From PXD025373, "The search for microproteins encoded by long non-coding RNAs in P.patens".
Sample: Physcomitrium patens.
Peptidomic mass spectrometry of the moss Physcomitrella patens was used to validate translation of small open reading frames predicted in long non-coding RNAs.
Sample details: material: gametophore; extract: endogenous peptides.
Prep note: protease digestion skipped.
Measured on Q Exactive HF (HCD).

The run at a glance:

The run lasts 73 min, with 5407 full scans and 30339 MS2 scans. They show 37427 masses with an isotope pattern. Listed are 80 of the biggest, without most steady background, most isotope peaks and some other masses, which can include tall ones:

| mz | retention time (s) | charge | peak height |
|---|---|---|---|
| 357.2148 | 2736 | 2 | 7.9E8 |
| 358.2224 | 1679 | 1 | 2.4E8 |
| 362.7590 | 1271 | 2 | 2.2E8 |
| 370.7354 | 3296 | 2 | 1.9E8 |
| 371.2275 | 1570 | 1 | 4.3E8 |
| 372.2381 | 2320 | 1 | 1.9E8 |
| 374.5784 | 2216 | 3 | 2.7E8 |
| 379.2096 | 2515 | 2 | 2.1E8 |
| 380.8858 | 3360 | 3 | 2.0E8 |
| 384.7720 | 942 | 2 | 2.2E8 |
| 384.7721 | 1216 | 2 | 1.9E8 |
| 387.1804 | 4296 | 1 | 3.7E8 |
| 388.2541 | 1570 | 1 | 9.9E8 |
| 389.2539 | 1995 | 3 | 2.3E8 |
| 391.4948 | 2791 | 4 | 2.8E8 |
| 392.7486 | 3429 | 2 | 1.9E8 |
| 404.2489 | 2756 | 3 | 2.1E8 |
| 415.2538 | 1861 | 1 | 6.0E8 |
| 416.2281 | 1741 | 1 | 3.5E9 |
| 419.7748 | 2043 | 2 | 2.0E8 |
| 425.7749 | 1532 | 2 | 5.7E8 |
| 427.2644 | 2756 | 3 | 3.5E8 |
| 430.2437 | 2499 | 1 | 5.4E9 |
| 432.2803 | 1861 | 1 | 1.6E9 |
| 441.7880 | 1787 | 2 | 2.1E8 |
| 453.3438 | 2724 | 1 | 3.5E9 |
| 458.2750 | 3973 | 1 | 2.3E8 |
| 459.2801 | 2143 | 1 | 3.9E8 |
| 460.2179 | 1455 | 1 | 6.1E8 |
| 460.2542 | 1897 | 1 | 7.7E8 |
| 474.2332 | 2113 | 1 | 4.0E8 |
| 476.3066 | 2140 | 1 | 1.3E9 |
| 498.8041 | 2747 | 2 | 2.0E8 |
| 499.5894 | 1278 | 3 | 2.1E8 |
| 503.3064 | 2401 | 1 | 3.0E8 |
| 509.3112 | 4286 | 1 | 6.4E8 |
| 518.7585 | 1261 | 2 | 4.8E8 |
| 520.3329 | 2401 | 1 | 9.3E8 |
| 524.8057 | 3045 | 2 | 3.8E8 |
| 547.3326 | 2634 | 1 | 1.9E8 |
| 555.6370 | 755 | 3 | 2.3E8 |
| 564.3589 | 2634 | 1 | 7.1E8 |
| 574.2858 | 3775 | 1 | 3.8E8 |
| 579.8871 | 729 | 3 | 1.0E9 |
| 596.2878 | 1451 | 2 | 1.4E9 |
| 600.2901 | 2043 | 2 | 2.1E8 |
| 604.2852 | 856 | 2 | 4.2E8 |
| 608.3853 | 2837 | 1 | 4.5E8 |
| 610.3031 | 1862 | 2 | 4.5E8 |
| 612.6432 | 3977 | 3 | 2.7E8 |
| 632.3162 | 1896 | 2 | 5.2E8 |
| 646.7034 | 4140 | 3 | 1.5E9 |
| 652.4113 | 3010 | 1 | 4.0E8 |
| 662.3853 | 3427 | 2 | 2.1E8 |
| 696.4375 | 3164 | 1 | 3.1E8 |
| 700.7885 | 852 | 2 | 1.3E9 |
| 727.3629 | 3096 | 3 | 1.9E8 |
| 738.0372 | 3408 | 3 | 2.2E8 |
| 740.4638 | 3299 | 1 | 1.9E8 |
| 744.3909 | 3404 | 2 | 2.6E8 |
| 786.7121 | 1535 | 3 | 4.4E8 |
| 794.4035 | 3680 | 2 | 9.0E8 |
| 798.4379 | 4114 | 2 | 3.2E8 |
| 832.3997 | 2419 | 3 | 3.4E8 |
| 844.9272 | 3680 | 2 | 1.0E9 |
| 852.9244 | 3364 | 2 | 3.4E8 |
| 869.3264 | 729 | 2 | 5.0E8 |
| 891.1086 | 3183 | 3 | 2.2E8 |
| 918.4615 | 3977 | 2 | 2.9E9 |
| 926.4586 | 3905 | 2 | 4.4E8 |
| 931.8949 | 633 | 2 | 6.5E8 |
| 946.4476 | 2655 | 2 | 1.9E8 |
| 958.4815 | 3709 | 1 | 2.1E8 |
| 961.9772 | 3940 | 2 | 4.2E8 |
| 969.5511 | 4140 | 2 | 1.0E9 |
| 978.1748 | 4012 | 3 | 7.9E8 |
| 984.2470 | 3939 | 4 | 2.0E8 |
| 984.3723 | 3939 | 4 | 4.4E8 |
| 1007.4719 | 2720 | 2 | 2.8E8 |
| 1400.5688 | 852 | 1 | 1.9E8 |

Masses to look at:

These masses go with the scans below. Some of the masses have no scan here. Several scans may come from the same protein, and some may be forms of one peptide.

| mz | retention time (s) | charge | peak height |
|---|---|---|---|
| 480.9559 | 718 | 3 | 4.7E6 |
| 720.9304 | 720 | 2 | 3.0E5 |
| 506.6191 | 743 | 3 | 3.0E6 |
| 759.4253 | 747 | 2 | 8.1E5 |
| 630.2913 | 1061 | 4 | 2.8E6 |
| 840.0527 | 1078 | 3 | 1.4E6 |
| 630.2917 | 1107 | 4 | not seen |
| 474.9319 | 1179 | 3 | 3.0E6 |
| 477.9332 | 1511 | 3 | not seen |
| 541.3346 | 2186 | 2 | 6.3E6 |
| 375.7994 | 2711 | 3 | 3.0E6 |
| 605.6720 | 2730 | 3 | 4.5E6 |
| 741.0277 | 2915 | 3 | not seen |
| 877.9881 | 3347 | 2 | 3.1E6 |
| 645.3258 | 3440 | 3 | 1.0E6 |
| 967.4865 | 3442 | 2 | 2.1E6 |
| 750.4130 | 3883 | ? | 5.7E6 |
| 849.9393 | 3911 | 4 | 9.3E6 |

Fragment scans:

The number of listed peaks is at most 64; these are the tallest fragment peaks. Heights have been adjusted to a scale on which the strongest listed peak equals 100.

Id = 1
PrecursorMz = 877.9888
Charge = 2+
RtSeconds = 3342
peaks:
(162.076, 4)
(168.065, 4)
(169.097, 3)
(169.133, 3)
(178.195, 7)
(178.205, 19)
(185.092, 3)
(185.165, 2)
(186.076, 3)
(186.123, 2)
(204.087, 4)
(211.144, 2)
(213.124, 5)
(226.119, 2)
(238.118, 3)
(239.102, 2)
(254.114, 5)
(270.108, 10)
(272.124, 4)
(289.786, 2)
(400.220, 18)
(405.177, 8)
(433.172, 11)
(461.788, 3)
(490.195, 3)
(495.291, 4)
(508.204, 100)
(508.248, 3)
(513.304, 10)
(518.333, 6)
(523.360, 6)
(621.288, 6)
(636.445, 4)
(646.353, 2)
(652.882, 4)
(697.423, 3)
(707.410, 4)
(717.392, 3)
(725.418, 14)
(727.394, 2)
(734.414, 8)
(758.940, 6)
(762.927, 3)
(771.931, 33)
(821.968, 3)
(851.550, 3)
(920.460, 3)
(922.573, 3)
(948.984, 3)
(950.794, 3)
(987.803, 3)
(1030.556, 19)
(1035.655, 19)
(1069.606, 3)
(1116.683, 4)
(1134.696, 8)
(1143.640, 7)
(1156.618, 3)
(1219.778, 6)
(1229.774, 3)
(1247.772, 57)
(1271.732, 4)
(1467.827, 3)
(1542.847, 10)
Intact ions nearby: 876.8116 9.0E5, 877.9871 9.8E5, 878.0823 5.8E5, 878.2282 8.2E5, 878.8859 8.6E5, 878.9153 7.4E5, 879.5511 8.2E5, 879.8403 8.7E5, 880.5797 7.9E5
Best candidate: (ac)-AVPSSKLPLKAIPGDYG (confidence 0.90)
From: Allene oxide synthase (aos, Q8L6G2)
Interpreted peaks: y2 at 239.102, y5 at 508.204, y6 at 621.288, y10 at 1030.556, y11 at 1143.640, y12 at 1271.732, y15 at 1542.847, y15++ at 771.931, b2 at 213.124, b7 at 725.418, b11 at 1134.696, b12 at 1247.772, b15++ at 758.940, y5-H2O at 490.195, y15-H2O++ at 762.927, b7-H2O at 707.410, b11-H2O at 1116.683, a7 at 697.423, a12 at 1219.778, int. PS at 185.092, int. LP at 211.144, int. PSS-H2O at 254.114, int. PGD at 270.108, int. PSS at 272.124, int. PSSK at 400.220, int. PGDY at 433.172, int. PSSKL at 513.304, int. PLKAI at 523.360

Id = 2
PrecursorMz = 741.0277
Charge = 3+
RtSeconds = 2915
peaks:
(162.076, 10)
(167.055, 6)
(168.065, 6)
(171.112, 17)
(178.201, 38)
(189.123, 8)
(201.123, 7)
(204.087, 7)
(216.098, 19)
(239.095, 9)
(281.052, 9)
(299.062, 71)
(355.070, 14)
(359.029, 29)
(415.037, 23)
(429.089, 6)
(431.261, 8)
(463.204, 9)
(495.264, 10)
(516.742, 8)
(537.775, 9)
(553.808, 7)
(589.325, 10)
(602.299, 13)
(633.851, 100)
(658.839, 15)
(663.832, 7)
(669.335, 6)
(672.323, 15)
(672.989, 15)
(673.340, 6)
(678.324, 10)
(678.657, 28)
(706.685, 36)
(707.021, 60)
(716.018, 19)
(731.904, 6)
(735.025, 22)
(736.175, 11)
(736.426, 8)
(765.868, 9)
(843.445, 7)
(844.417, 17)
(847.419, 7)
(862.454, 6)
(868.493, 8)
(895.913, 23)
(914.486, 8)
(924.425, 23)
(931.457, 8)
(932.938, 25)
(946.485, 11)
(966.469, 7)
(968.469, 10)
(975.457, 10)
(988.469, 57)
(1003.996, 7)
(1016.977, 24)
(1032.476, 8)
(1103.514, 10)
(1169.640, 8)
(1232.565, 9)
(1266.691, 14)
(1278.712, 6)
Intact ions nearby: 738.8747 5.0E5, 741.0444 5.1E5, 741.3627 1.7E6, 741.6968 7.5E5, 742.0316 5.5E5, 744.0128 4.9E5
Best candidate: (ac)-ATATERATMGAEAARMEGKGLG (confidence 0.99)
From: Uncharacterized protein (LOC112280786, A9TQL8)
Interpreted peaks: y2 at 189.123, y5 at 431.261, y10++ at 495.264, y19++ at 968.469, y20++ at 1003.996, b6 at 672.323, b8 at 844.417, b9 at 975.457, b10 at 1032.476, b10++ at 516.742, b11 at 1103.514, b12 at 1232.565, b15++ at 765.868, b17++ at 895.913, b18++ at 924.425, b19++ at 988.469, b20++ at 1016.977, y2-H2O at 171.112, y7-H2O at 673.340, p-H2O+++ at 735.025

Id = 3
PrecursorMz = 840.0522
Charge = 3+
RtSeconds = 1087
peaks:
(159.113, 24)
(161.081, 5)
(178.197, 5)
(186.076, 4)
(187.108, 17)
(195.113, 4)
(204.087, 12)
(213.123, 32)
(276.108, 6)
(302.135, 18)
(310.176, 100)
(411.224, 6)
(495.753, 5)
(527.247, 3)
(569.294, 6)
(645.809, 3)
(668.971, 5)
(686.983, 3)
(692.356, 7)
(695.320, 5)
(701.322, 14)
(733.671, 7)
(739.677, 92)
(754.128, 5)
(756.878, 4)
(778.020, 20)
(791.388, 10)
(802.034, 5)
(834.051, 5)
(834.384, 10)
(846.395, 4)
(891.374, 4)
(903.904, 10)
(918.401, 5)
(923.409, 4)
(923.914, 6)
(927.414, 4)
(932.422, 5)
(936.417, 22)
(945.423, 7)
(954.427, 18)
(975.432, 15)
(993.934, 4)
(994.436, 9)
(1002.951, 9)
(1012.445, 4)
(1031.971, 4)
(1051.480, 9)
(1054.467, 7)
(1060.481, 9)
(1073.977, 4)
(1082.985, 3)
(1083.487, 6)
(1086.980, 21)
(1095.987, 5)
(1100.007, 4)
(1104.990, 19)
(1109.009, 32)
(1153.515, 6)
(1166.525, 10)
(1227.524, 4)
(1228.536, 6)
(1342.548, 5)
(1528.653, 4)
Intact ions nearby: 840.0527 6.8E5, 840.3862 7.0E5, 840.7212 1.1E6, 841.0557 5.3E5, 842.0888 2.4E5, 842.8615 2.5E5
Best candidate: SVDPGLGSDERDQGDDHAQKTPPP (confidence 0.90)
From: Cystinosin homolog (LOC112282914, A9SC44)
Interpreted peaks: y2 at 213.123, y3 at 310.176, y4 at 411.224, y9++ at 495.753, y12++ at 645.809, y18++ at 975.432, y19++ at 1031.971, y20++ at 1060.481, y21++ at 1109.009, y21+++ at 739.677, y22++ at 1166.525, y22+++ at 778.020, b2 at 187.108, b3 at 302.135, b6 at 569.294, b12 at 1228.536, b15 at 1528.653, b20++ at 1054.467, b21++ at 1104.990, b22++ at 1153.515, y2-H2O at 195.113, y20-H2O++ at 1051.480, y21-H2O++ at 1100.007, b21-H2O++ at 1095.987, a2 at 159.113, p-H2O+++ at 834.051, p-NH3+++ at 834.384, int. PGLGSD at 527.247

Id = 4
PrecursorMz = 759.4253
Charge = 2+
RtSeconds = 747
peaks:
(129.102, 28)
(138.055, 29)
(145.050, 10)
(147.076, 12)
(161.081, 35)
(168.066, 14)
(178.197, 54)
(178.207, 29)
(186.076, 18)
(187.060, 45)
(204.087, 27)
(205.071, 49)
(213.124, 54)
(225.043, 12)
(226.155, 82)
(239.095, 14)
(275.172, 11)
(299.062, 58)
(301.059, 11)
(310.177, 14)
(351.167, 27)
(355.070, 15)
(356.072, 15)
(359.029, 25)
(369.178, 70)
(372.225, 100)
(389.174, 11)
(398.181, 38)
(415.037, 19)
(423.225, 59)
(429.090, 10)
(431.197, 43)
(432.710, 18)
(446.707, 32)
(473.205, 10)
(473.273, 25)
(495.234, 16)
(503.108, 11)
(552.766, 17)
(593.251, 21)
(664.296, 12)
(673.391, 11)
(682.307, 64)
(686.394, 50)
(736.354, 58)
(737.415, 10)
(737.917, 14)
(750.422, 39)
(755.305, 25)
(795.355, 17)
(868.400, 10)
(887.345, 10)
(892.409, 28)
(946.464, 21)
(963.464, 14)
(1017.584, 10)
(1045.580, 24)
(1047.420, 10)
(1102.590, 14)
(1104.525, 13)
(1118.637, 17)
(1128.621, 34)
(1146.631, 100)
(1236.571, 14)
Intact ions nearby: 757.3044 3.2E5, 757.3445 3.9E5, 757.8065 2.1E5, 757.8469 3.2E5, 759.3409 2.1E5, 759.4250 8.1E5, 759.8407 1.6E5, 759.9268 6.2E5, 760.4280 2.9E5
Best candidate: VFNRAKETVTPKQ (confidence 0.90)
From: Uncharacterized protein (LOC112280824, A9TMN8)
Interpreted peaks: y1 at 147.076, y2 at 275.172, y3 at 372.225, y4 at 473.273, y6 at 673.391, b9 at 1045.580, b10 at 1146.631, b12++ at 686.394, b10-H2O at 1128.621, a9 at 1017.584, a10 at 1118.637, p-H2O++ at 750.422

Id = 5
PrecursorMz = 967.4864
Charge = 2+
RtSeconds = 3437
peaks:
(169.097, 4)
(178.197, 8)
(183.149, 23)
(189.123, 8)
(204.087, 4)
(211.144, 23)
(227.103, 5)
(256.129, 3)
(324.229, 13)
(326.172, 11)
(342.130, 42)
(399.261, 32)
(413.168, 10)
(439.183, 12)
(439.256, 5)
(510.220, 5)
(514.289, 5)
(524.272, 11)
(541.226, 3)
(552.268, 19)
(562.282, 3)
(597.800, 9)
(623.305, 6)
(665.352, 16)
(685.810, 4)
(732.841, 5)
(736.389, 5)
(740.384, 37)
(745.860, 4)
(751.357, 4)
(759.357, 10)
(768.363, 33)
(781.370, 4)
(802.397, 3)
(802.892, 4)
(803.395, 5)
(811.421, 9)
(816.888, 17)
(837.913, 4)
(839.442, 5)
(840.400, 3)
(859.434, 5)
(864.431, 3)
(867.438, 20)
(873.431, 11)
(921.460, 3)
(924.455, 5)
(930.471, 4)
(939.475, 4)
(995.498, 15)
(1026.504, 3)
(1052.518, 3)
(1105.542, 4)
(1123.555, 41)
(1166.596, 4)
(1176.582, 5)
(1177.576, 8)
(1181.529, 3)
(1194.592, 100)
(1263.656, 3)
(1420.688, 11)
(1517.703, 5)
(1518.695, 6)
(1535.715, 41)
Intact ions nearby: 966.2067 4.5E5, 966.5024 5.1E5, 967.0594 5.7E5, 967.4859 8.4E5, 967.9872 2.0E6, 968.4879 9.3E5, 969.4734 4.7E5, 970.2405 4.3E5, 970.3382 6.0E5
Best candidate: APSVFEHVQQAPEDPILG (confidence 0.99)
From: Aspartate aminotransferase (LOC112274424, A0A2K1IRV4)
Interpreted peaks: y2 at 189.123, y4 at 399.261, y5 at 514.289, y7 at 740.384, y8 at 811.421, y9 at 939.475, b2 at 169.097, b3 at 256.129, b7 at 768.363, b8 at 867.438, b9 at 995.498, b10 at 1123.555, b10++ at 562.282, b11 at 1194.592, b11++ at 597.800, b13 at 1420.688, b14 at 1535.715, b15++ at 816.888, b16++ at 873.431, y9-H2O at 921.460, b10-H2O at 1105.542, b11-H2O at 1176.582, b14-H2O at 1517.703, b14-NH3 at 1518.695, b14-H2O++ at 759.357, b16-H2O++ at 864.431, a8 at 839.442, a11 at 1166.596, int. PI-CO at 183.149, int. PI at 211.144, int. PE at 227.103, int. PIL at 324.229, int. DPI at 326.172, int. PED at 342.130, int. APED at 413.168, int. PEDP at 439.183, int. DPIL at 439.256, int. PEDPI at 552.268, int. PEDPIL at 665.352, b11-H2O iso1 at 1177.576

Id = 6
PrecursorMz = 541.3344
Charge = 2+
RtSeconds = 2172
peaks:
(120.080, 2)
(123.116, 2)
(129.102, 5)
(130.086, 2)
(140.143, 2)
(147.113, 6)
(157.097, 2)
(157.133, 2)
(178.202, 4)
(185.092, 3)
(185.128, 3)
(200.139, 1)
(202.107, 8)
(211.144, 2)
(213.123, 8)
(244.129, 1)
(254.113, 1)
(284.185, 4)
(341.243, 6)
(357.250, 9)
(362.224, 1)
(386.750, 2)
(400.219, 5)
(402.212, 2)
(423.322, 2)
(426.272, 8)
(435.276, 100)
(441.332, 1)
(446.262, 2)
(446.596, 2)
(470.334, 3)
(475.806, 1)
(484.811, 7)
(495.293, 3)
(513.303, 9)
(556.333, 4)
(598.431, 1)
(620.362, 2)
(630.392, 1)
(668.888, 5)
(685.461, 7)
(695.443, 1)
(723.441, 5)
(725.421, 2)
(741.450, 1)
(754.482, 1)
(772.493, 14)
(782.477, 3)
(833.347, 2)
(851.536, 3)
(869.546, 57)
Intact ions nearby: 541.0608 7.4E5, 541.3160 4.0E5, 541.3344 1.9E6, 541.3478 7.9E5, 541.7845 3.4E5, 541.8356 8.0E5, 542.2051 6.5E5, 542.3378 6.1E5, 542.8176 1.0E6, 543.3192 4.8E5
Relative to scan 1, the neutral mass is about 673.31 Da lighter. Shared peaks include scan 1's b2 and b7. Moved by the same mass, divided by the ion's charge: scan 1's y10 to 357.250 (y3 here), y11 to 470.334 (y4 here), y12 to 598.431 (y5 here), y15 to 869.546 (y8 here), y15++ to 435.276 (y8++ here).
Best candidate: (ac)-AVPSSKLPLK (confidence 0.99)
From: Allene oxide synthase (aos, Q8L6G2)
Interpreted peaks: y1 at 147.113, y3 at 357.250, y4 at 470.334, y5 at 598.431, y6 at 685.461, y7 at 772.493, y7++ at 386.750, y8 at 869.546, y8++ at 435.276, y9++ at 484.811, b2 at 213.123, b7 at 725.421, y1-H2O at 129.102, y1-NH3 at 130.086, y7-H2O at 754.482, y8-H2O at 851.536, y8-H2O++ at 426.272, y9-H2O++ at 475.806, a2 at 185.128, int. PS-CO at 157.097, int. PS at 185.092, int. LP at 211.144, int. PSSK at 400.219, int. PSSKL at 513.303

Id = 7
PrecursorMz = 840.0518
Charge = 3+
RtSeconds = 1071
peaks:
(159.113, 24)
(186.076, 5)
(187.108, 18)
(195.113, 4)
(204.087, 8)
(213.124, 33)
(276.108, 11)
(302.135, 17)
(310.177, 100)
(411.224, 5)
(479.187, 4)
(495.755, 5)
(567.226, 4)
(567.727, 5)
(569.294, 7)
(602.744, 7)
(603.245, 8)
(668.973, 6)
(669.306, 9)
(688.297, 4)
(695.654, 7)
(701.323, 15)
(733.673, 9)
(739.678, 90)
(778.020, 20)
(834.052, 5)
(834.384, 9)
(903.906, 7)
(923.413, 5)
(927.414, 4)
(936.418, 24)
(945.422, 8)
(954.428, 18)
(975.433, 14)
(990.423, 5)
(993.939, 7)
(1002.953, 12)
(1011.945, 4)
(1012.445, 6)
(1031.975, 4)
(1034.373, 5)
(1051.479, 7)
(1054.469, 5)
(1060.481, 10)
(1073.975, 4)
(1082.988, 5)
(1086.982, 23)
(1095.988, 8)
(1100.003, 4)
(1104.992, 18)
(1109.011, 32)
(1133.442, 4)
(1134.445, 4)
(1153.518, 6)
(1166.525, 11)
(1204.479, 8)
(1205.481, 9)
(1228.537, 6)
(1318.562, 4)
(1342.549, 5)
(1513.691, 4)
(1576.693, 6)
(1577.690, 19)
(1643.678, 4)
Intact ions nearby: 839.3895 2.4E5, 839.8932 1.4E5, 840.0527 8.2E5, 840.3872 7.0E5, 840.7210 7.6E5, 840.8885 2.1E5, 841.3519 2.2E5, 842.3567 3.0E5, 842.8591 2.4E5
The same precursor as scan 3 and at about the same time. Shared peaks include that scan's y9++, y18++, y19++, y20++, y21++, y21+++, y22++ and y22+++.
Best candidate: SVDPGLGSDERDQGDDHAQKTPPP (confidence 0.99)
From: Cystinosin homolog (LOC112282914, A9SC44)
Interpreted peaks: y2 at 213.124, y3 at 310.177, y4 at 411.224, y9++ at 495.755, y18++ at 975.433, y19++ at 1031.975, y20++ at 1060.481, y21++ at 1109.011, y21+++ at 739.678, y22++ at 1166.525, y22+++ at 778.020, b2 at 187.108, b3 at 302.135, b6 at 569.294, b12 at 1228.537, b16 at 1643.678, b19++ at 990.423, b20++ at 1054.469, b21++ at 1104.992, b22++ at 1153.518, y2-H2O at 195.113, y20-H2O++ at 1051.479, y21-H2O++ at 1100.003, b21-H2O++ at 1095.988, a2 at 159.113, p-H2O+++ at 834.052, p-NH3+++ at 834.384

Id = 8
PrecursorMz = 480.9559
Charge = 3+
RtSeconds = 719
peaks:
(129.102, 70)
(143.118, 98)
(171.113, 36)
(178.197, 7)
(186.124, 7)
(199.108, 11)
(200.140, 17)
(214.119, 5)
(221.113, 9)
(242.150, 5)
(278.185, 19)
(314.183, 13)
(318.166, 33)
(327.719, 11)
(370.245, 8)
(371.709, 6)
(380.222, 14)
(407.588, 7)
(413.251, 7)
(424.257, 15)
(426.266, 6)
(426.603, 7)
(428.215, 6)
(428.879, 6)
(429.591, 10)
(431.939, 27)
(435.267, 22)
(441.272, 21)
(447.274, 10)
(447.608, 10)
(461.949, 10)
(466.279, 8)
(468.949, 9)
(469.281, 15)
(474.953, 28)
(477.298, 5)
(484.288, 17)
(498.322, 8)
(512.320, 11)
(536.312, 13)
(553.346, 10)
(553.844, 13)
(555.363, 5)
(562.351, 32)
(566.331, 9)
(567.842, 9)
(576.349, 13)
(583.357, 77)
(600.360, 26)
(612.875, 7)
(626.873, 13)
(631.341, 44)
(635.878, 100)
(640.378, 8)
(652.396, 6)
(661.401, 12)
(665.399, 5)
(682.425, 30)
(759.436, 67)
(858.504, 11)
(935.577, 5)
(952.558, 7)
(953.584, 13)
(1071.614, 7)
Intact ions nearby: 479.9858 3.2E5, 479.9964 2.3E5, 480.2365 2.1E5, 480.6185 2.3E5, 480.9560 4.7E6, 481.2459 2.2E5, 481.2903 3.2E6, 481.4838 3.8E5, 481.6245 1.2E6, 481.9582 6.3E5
Best candidate: GLAKNVVKGKQPTT (confidence 0.99)
From: Senescence domain-containing protein (LOC112292182, A0A2K1JEK1)
Interpreted peaks: y2 at 221.113, y3 at 318.166, y6 at 631.341, y7 at 759.436, y7++ at 380.222, y8 at 858.504, y10 at 1071.614, y10++ at 536.312, y11++ at 600.360, y12++ at 635.878, y12+++ at 424.257, y13+++ at 461.949, b2 at 171.113, b3 at 242.150, b4 at 370.245, b5 at 484.288, b6 at 583.357, b7 at 682.425, b10++ at 498.322, b11++ at 562.351, b13++ at 661.401, y4-H2O at 428.215, y7-NH3++ at 371.709, y12-H2O++ at 626.873, b5-H2O at 466.279, b6-NH3 at 566.331, b7-NH3 at 665.399, b11-H2O++ at 553.346, b13-H2O++ at 652.396, a2 at 143.118, a6 at 555.363, p-H2O+++ at 474.953, int. KG at 186.124, int. PT at 199.108, int. AK at 200.140, int. NV at 214.119, int. AKN at 314.183, int. AKNV at 413.251, b11-H2O++ iso1 at 553.844

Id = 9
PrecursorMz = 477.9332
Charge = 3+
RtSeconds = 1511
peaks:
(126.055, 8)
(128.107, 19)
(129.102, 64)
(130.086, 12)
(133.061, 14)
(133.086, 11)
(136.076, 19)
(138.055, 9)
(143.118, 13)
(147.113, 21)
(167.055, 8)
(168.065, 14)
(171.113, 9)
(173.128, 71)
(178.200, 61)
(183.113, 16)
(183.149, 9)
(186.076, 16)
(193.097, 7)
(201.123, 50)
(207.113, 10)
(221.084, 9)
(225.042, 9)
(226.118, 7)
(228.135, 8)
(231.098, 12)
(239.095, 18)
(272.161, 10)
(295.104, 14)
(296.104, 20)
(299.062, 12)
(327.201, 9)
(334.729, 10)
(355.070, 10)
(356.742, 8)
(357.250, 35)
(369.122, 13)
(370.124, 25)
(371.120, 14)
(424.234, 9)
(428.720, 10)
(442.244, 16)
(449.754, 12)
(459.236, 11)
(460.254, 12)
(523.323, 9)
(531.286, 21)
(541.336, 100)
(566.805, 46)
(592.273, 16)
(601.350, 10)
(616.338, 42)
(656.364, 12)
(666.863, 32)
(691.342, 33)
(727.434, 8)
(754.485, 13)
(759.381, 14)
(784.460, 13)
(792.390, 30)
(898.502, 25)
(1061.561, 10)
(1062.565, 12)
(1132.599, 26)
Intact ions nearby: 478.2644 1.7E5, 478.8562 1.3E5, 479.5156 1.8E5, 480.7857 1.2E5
Best candidate: VTVAYNKDPSPLK (confidence 0.99)
From: Aspartate aminotransferase (LOC112274424, A0A2K1IRV4)
Interpreted peaks: y1 at 147.113, y3 at 357.250, y5 at 541.336, y6 at 656.364, y7 at 784.460, y8 at 898.502, y8++ at 449.754, y9 at 1061.561, y9++ at 531.286, y10 at 1132.599, y10++ at 566.805, y11++ at 616.338, y12++ at 666.863, b2 at 201.123, y1-H2O at 129.102, y1-NH3 at 130.086, y5-H2O at 523.323, b2-H2O at 183.113, a2 at 173.128, int. VA-CO at 143.118, int. VA at 171.113, int. TVA at 272.161, imm. Y at 136.076, y9 iso1 at 1062.565

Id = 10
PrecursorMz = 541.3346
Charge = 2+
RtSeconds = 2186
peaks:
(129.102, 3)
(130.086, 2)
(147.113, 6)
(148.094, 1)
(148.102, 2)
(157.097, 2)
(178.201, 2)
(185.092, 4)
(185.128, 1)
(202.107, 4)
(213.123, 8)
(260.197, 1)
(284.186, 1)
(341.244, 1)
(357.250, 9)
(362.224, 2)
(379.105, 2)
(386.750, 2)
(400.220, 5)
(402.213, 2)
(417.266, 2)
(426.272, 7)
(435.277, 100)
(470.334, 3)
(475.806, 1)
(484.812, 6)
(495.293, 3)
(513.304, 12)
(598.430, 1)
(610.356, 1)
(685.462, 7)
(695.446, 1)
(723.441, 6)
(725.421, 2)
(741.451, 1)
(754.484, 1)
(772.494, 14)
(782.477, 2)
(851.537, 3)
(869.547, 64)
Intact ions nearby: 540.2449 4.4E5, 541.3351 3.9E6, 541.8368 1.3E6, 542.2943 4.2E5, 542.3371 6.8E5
The same precursor as scan 6 and at about the same time. The peaks in common include scan 6's y4, y5, y6, y7, y7++, y8, y8++ and y9++.
Best candidate: (ac)-AVPSSKLPLK (confidence 0.99)
From: Allene oxide synthase (aos, Q8L6G2)
Interpreted peaks: y1 at 147.113, y2 at 260.197, y3 at 357.250, y4 at 470.334, y5 at 598.430, y6 at 685.462, y7 at 772.494, y7++ at 386.750, y8 at 869.547, y8++ at 435.277, y9++ at 484.812, b2 at 213.123, b7 at 725.421, y1-H2O at 129.102, y1-NH3 at 130.086, y7-H2O at 754.484, y8-H2O at 851.537, y8-H2O++ at 426.272, y9-H2O++ at 475.806, a2 at 185.128, int. PS-CO at 157.097, int. PS at 185.092, int. PSSK at 400.220, int. PSSKL at 513.304, int. PSSKLP at 610.356

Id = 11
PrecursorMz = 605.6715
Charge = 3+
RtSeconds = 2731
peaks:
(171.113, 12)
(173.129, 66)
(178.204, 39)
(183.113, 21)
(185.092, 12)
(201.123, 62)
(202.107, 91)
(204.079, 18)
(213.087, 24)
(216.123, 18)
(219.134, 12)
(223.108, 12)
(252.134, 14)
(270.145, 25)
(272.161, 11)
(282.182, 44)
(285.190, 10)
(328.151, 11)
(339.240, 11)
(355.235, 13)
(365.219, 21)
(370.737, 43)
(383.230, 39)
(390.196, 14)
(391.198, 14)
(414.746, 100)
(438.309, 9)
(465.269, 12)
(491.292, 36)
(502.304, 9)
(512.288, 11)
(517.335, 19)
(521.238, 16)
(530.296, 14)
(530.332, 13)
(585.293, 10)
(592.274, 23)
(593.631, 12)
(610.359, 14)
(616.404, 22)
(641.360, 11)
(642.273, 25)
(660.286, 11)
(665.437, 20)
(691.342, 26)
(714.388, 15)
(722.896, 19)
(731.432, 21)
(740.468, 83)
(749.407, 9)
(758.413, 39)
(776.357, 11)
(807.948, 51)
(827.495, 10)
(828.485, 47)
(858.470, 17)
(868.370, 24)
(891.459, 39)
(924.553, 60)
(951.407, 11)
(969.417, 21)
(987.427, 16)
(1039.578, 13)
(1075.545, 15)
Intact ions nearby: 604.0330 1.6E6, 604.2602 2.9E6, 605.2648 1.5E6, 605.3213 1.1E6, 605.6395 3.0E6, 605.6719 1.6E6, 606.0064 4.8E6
Compared with scan 9, the neutral mass is about 383.21 Da heavier. Recurring here: scan 9's b2. Moved by the same mass, divided by the ion's charge: scan 9's y1 to 530.332 (y5 here), y3 to 740.468 (y7 here), y5 to 924.553 (y9 here), y6 to 1039.578 (y10 here), y8++ to 641.360 (y12++ here).
Best candidate: VTVAYNKDPSPLKVNLG (confidence 0.99)
From: Aspartate aminotransferase (LOC112274424, A0A2K1IRV4)
Interpreted peaks: y5 at 530.332, y7 at 740.468, y7++ at 370.737, y8 at 827.495, y9 at 924.553, y10 at 1039.578, y12++ at 641.360, y13++ at 722.896, y14++ at 758.413, y15++ at 807.948, y16++ at 858.470, b2 at 201.123, b8 at 891.459, b10 at 1075.545, y2-H2O at 171.113, y13-NH3++ at 714.388, y14-H2O++ at 749.407, b2-H2O at 183.113, b3-H2O at 282.182, a2 at 173.129, int. TVA at 272.161, int. PLK at 339.240, int. PLKV at 438.309, int. YNKD at 521.238, int. PLKVNL at 665.437

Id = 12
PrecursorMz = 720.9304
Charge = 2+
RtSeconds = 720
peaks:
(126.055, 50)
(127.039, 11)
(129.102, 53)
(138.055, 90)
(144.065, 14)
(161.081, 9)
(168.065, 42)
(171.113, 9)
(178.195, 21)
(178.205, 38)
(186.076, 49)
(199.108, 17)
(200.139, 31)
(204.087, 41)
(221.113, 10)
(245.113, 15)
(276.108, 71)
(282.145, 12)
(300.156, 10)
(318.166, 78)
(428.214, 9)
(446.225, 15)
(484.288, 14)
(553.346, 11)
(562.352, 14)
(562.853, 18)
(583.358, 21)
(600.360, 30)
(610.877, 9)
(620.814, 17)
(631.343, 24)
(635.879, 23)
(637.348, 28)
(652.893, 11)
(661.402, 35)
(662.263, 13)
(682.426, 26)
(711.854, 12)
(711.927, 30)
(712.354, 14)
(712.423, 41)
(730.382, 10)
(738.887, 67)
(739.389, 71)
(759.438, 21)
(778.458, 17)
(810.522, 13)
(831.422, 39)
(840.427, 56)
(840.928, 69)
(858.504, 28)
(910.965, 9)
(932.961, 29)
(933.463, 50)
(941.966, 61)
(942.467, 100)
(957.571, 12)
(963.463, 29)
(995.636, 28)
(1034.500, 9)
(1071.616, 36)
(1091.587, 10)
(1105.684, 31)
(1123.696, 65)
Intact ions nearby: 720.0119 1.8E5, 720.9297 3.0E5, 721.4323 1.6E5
The same neutral mass as scan 8, in a different charge state and at about the same time. The peaks in common include scan 8's y2, y3, y6, y7, y8, y10, y11++ and y12++.
Best candidate: GLAKNVVKGKQPTT (confidence 0.99)
From: Senescence domain-containing protein (LOC112292182, A0A2K1JEK1)
Interpreted peaks: y2 at 221.113, y3 at 318.166, y4 at 446.225, y6 at 631.343, y7 at 759.438, y8 at 858.504, y9 at 957.571, y10 at 1071.616, y11++ at 600.360, y12++ at 635.879, b2 at 171.113, b5 at 484.288, b6 at 583.358, b7 at 682.426, b8 at 810.522, b10 at 995.636, b11 at 1123.696, b11++ at 562.352, b12++ at 610.877, b13++ at 661.402, y3-H2O at 300.156, y4-H2O at 428.214, b11-H2O at 1105.684, b11-H2O++ at 553.346, b13-NH3++ at 652.893, p-H2O++ at 711.927, p-NH3++ at 712.423, b11++ iso1 at 562.853

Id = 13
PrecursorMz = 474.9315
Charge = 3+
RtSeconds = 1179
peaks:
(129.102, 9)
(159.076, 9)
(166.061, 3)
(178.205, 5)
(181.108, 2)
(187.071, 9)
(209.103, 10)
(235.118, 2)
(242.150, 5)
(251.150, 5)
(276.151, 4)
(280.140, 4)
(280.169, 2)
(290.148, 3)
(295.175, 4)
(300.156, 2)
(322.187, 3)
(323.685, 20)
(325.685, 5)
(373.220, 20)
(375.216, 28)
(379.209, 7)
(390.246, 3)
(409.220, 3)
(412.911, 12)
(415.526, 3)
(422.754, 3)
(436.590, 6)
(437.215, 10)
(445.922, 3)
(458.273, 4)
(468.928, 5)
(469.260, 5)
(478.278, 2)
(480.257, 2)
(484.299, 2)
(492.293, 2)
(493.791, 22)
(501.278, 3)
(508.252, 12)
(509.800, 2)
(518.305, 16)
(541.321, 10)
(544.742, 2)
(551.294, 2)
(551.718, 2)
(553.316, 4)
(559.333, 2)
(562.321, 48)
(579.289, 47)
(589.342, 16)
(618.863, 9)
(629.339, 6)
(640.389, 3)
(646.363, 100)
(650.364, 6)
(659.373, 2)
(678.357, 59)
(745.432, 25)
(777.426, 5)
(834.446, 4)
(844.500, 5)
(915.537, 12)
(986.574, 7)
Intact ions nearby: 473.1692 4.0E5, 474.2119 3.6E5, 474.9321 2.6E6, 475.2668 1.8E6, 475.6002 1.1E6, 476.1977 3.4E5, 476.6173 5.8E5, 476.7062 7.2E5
Best candidate: DAIHAAVVGAQRKS (confidence 0.99)
From: Aspartate aminotransferase (LOC112274424, A0A2K1IRV4)
Interpreted peaks: y3 at 390.246, y4 at 518.305, y5 at 589.342, y5++ at 295.175, y6 at 646.363, y6++ at 323.685, y7 at 745.432, y7++ at 373.220, y8 at 844.500, y8++ at 422.754, y9 at 915.537, y9++ at 458.273, y10 at 986.574, y10++ at 493.791, y11++ at 562.321, y11+++ at 375.216, y12++ at 618.863, y12+++ at 412.911, y13+++ at 436.590, b2 at 187.071, b3 at 300.156, b4 at 437.215, b5 at 508.252, b6 at 579.289, b6++ at 290.148, b7 at 678.357, b8 at 777.426, b9 at 834.446, b13++ at 659.373, y4-NH3 at 501.278, y6-NH3 at 629.339, y11-H2O++ at 553.316, b13-H2O++ at 650.364, a2 at 159.076, a4 at 409.220, a5 at 480.257, a6 at 551.294, p-H2O+++ at 468.928, p-NH3+++ at 469.260, int. HA-CO at 181.108, int. HA at 209.103, int. AAV at 242.150, int. IH at 251.150, int. HAA at 280.140, int. AIH at 322.187, int. HAAV at 379.209, int. AQRK at 484.299

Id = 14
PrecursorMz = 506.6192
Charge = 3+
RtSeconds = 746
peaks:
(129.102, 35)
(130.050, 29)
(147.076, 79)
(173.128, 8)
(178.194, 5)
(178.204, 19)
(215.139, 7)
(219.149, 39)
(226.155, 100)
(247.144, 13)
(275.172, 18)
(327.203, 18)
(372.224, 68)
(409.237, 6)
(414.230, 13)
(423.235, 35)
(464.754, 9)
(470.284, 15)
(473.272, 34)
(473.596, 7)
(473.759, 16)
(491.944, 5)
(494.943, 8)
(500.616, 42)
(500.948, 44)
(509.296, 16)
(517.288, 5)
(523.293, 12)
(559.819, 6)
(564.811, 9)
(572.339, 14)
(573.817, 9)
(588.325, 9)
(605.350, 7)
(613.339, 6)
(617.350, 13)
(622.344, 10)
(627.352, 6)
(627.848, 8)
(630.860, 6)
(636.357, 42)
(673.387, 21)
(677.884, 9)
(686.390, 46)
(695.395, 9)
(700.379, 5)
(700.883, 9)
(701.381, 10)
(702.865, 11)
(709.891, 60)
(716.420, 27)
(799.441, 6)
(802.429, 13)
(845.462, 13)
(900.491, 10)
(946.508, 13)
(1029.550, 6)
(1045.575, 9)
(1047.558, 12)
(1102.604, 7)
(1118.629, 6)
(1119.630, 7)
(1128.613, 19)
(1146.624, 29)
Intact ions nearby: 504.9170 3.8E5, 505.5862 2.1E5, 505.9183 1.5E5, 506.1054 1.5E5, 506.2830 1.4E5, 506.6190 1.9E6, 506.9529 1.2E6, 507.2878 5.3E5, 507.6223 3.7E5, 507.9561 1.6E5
The same neutral mass as scan 4, at another charge and at about the same time. The peaks in common include scan 4's b9, b10, b12++, y1, y2, y3, y4 and y6.
Best candidate: VFNRAKETVTPKQ (confidence 0.99)
From: Uncharacterized protein (LOC112280824, A9TMN8)
Interpreted peaks: y1 at 147.076, y2 at 275.172, y3 at 372.224, y4 at 473.272, y5 at 572.339, y6 at 673.387, y7 at 802.429, y11++ at 636.357, y12++ at 709.891, y12+++ at 473.596, b2 at 247.144, b4 at 517.288, b5 at 588.325, b6 at 716.420, b7 at 845.462, b7++ at 423.235, b8 at 946.508, b8++ at 473.759, b9 at 1045.575, b9++ at 523.293, b10 at 1146.624, b10++ at 573.817, b11++ at 622.344, b12++ at 686.390, y1-NH3 at 130.050, y11-H2O++ at 627.352, y11-NH3++ at 627.848, y12-H2O++ at 700.883, y12-NH3++ at 701.381, b7-H2O++ at 414.230, b8-H2O++ at 464.754, b10-H2O at 1128.613, b10-H2O++ at 564.811, b11-H2O++ at 613.339, b12-NH3++ at 677.884, a2 at 219.149, a10 at 1118.629, p-H2O+++ at 500.616, p-NH3+++ at 500.948, int. PK at 226.155, int. TPK at 327.203, int. NRAK at 470.284, a10 iso1 at 1119.630

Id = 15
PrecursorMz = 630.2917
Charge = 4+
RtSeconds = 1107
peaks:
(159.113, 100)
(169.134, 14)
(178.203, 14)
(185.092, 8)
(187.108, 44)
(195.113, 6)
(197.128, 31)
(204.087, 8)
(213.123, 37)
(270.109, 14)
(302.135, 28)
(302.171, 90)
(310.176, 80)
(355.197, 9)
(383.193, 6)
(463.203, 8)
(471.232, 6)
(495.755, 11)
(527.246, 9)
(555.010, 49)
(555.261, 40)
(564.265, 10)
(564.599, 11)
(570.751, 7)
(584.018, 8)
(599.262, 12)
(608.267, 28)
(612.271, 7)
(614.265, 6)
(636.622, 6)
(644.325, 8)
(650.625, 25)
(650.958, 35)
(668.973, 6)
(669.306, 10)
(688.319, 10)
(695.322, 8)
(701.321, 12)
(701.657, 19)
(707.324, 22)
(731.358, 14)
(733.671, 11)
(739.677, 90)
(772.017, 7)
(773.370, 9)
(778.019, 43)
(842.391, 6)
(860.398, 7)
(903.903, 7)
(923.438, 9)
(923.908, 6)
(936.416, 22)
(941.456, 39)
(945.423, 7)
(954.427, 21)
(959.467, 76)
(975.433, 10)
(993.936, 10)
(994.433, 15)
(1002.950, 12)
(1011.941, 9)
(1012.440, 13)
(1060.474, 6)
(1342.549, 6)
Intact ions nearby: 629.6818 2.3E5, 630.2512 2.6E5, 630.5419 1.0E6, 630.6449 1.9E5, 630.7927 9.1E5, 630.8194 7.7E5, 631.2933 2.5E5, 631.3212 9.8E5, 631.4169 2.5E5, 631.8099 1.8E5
Same neutral mass as scan 3, in a different charge state and at about the same time. Shared peaks include scan 3's b2, b3, y2, y3, y9++, y18++, y21+++ and y22+++.
Best candidate: SVDPGLGSDERDQGDDHAQKTPPP (confidence 0.90)
From: Cystinosin homolog (LOC112282914, A9SC44)
Interpreted peaks: y2 at 213.123, y3 at 310.176, y9++ at 495.755, y15+++ at 564.265, y18++ at 975.433, y18+++ at 650.625, y19+++ at 688.319, y21+++ at 739.677, y21++++ at 555.010, y22+++ at 778.019, b2 at 187.108, b3 at 302.135, y2-H2O at 195.113, a2 at 159.113, int. DPG at 270.109, int. DPGL at 383.193, int. PGLGSD at 527.246, y21++++ iso1 at 555.261, y15+++ iso1 at 564.599, y18+++ iso1 at 650.958

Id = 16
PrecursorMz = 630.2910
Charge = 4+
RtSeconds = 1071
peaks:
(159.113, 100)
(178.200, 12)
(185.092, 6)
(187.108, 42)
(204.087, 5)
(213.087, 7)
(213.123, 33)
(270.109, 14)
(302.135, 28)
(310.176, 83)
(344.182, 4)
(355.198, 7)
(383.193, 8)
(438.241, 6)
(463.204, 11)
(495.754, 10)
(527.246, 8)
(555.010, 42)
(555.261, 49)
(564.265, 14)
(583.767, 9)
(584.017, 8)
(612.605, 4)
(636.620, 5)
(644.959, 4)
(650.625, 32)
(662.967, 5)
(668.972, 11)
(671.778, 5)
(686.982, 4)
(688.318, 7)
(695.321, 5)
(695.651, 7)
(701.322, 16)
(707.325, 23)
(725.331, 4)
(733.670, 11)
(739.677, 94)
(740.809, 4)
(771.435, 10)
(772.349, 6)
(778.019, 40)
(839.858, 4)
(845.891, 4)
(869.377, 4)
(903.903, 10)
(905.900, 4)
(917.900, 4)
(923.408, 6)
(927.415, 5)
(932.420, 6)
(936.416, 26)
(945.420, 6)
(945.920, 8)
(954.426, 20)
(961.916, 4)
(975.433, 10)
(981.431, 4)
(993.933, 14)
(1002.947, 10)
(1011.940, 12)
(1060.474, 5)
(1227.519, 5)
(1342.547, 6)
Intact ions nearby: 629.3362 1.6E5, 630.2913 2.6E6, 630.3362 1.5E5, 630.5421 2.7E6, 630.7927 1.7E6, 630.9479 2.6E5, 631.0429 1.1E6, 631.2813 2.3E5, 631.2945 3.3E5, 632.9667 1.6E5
The same neutral mass as scan 3, in a different charge state and at about the same time. Shared peaks include scan 3's b2, b3, y2, y3, y9++, y18++, y21+++ and y22+++.
Best candidate: SVDPGLGSDERDQGDDHAQKTPPP (confidence 0.90)
From: Cystinosin homolog (LOC112282914, A9SC44)
Interpreted peaks: y2 at 213.123, y3 at 310.176, y8++ at 438.241, y9++ at 495.754, y15++ at 845.891, y15+++ at 564.265, y18++ at 975.433, y18+++ at 650.625, y19+++ at 688.318, y21+++ at 739.677, y21++++ at 555.010, y22+++ at 778.019, y22++++ at 583.767, b2 at 187.108, b3 at 302.135, a2 at 159.113, int. DP-CO at 185.092, int. DP at 213.087, int. DPG at 270.109, int. DPGL at 383.193, int. PGLGSD at 527.246, y21++++ iso1 at 555.261, y22++++ iso1 at 584.017

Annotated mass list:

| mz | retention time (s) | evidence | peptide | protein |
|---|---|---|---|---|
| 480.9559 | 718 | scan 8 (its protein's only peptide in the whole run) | GLAKNVVKGKQPTT | Senescence domain-containing protein (A0A2K1JEK1) (rests on one peptide) |
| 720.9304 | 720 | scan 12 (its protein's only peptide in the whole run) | GLAKNVVKGKQPTT | Senescence domain-containing protein (A0A2K1JEK1) (rests on one peptide) |
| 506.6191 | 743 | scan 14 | VFNRAKETVTPKQ | Uncharacterized protein (A9TMN8) |
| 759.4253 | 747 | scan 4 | VFNRAKETVTPKQ | Uncharacterized protein (A9TMN8) |
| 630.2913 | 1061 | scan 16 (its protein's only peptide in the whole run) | SVDPGLGSDERDQGDDHAQKTPPP | Cystinosin homolog (A9SC44) (rests on one peptide) |
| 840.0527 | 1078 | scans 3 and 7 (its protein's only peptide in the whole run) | SVDPGLGSDERDQGDDHAQKTPPP | Cystinosin homolog (A9SC44) (rests on one peptide) |
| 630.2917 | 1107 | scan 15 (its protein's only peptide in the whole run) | SVDPGLGSDERDQGDDHAQKTPPP | Cystinosin homolog (A9SC44) (rests on one peptide) |
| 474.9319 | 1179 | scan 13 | DAIHAAVVGAQRKS | Aspartate aminotransferase (A0A2K1IRV4) |
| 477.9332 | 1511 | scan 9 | VTVAYNKDPSPLK | Aspartate aminotransferase (A0A2K1IRV4) |
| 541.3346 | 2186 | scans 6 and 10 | (ac)-AVPSSKLPLK | aos |
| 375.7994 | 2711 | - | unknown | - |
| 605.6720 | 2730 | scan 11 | VTVAYNKDPSPLKVNLG | Aspartate aminotransferase (A0A2K1IRV4) |
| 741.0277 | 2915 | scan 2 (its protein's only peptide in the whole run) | (ac)-ATATERATMGAEAARMEGKGLG | Uncharacterized protein (A9TQL8) (rests on one peptide) |
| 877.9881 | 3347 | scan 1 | (ac)-AVPSSKLPLKAIPGDYG | aos |
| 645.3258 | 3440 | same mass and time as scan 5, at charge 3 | APSVFEHVQQAPEDPILG | Aspartate aminotransferase (A0A2K1IRV4) |
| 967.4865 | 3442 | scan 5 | APSVFEHVQQAPEDPILG | Aspartate aminotransferase (A0A2K1IRV4) |
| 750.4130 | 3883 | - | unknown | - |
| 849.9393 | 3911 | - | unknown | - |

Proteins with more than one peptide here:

- Scans 1, 6 and 10: 2 peptides of Allene oxide synthase (aos, Q8L6G2). These scans cover residues 2-18 of its 475 residues.
- Scans 5, 9, 11 and 13: 4 peptides of Aspartate aminotransferase (LOC112274424, A0A2K1IRV4). These scans cover residues 40-74 and 434-447 of its 447 residues.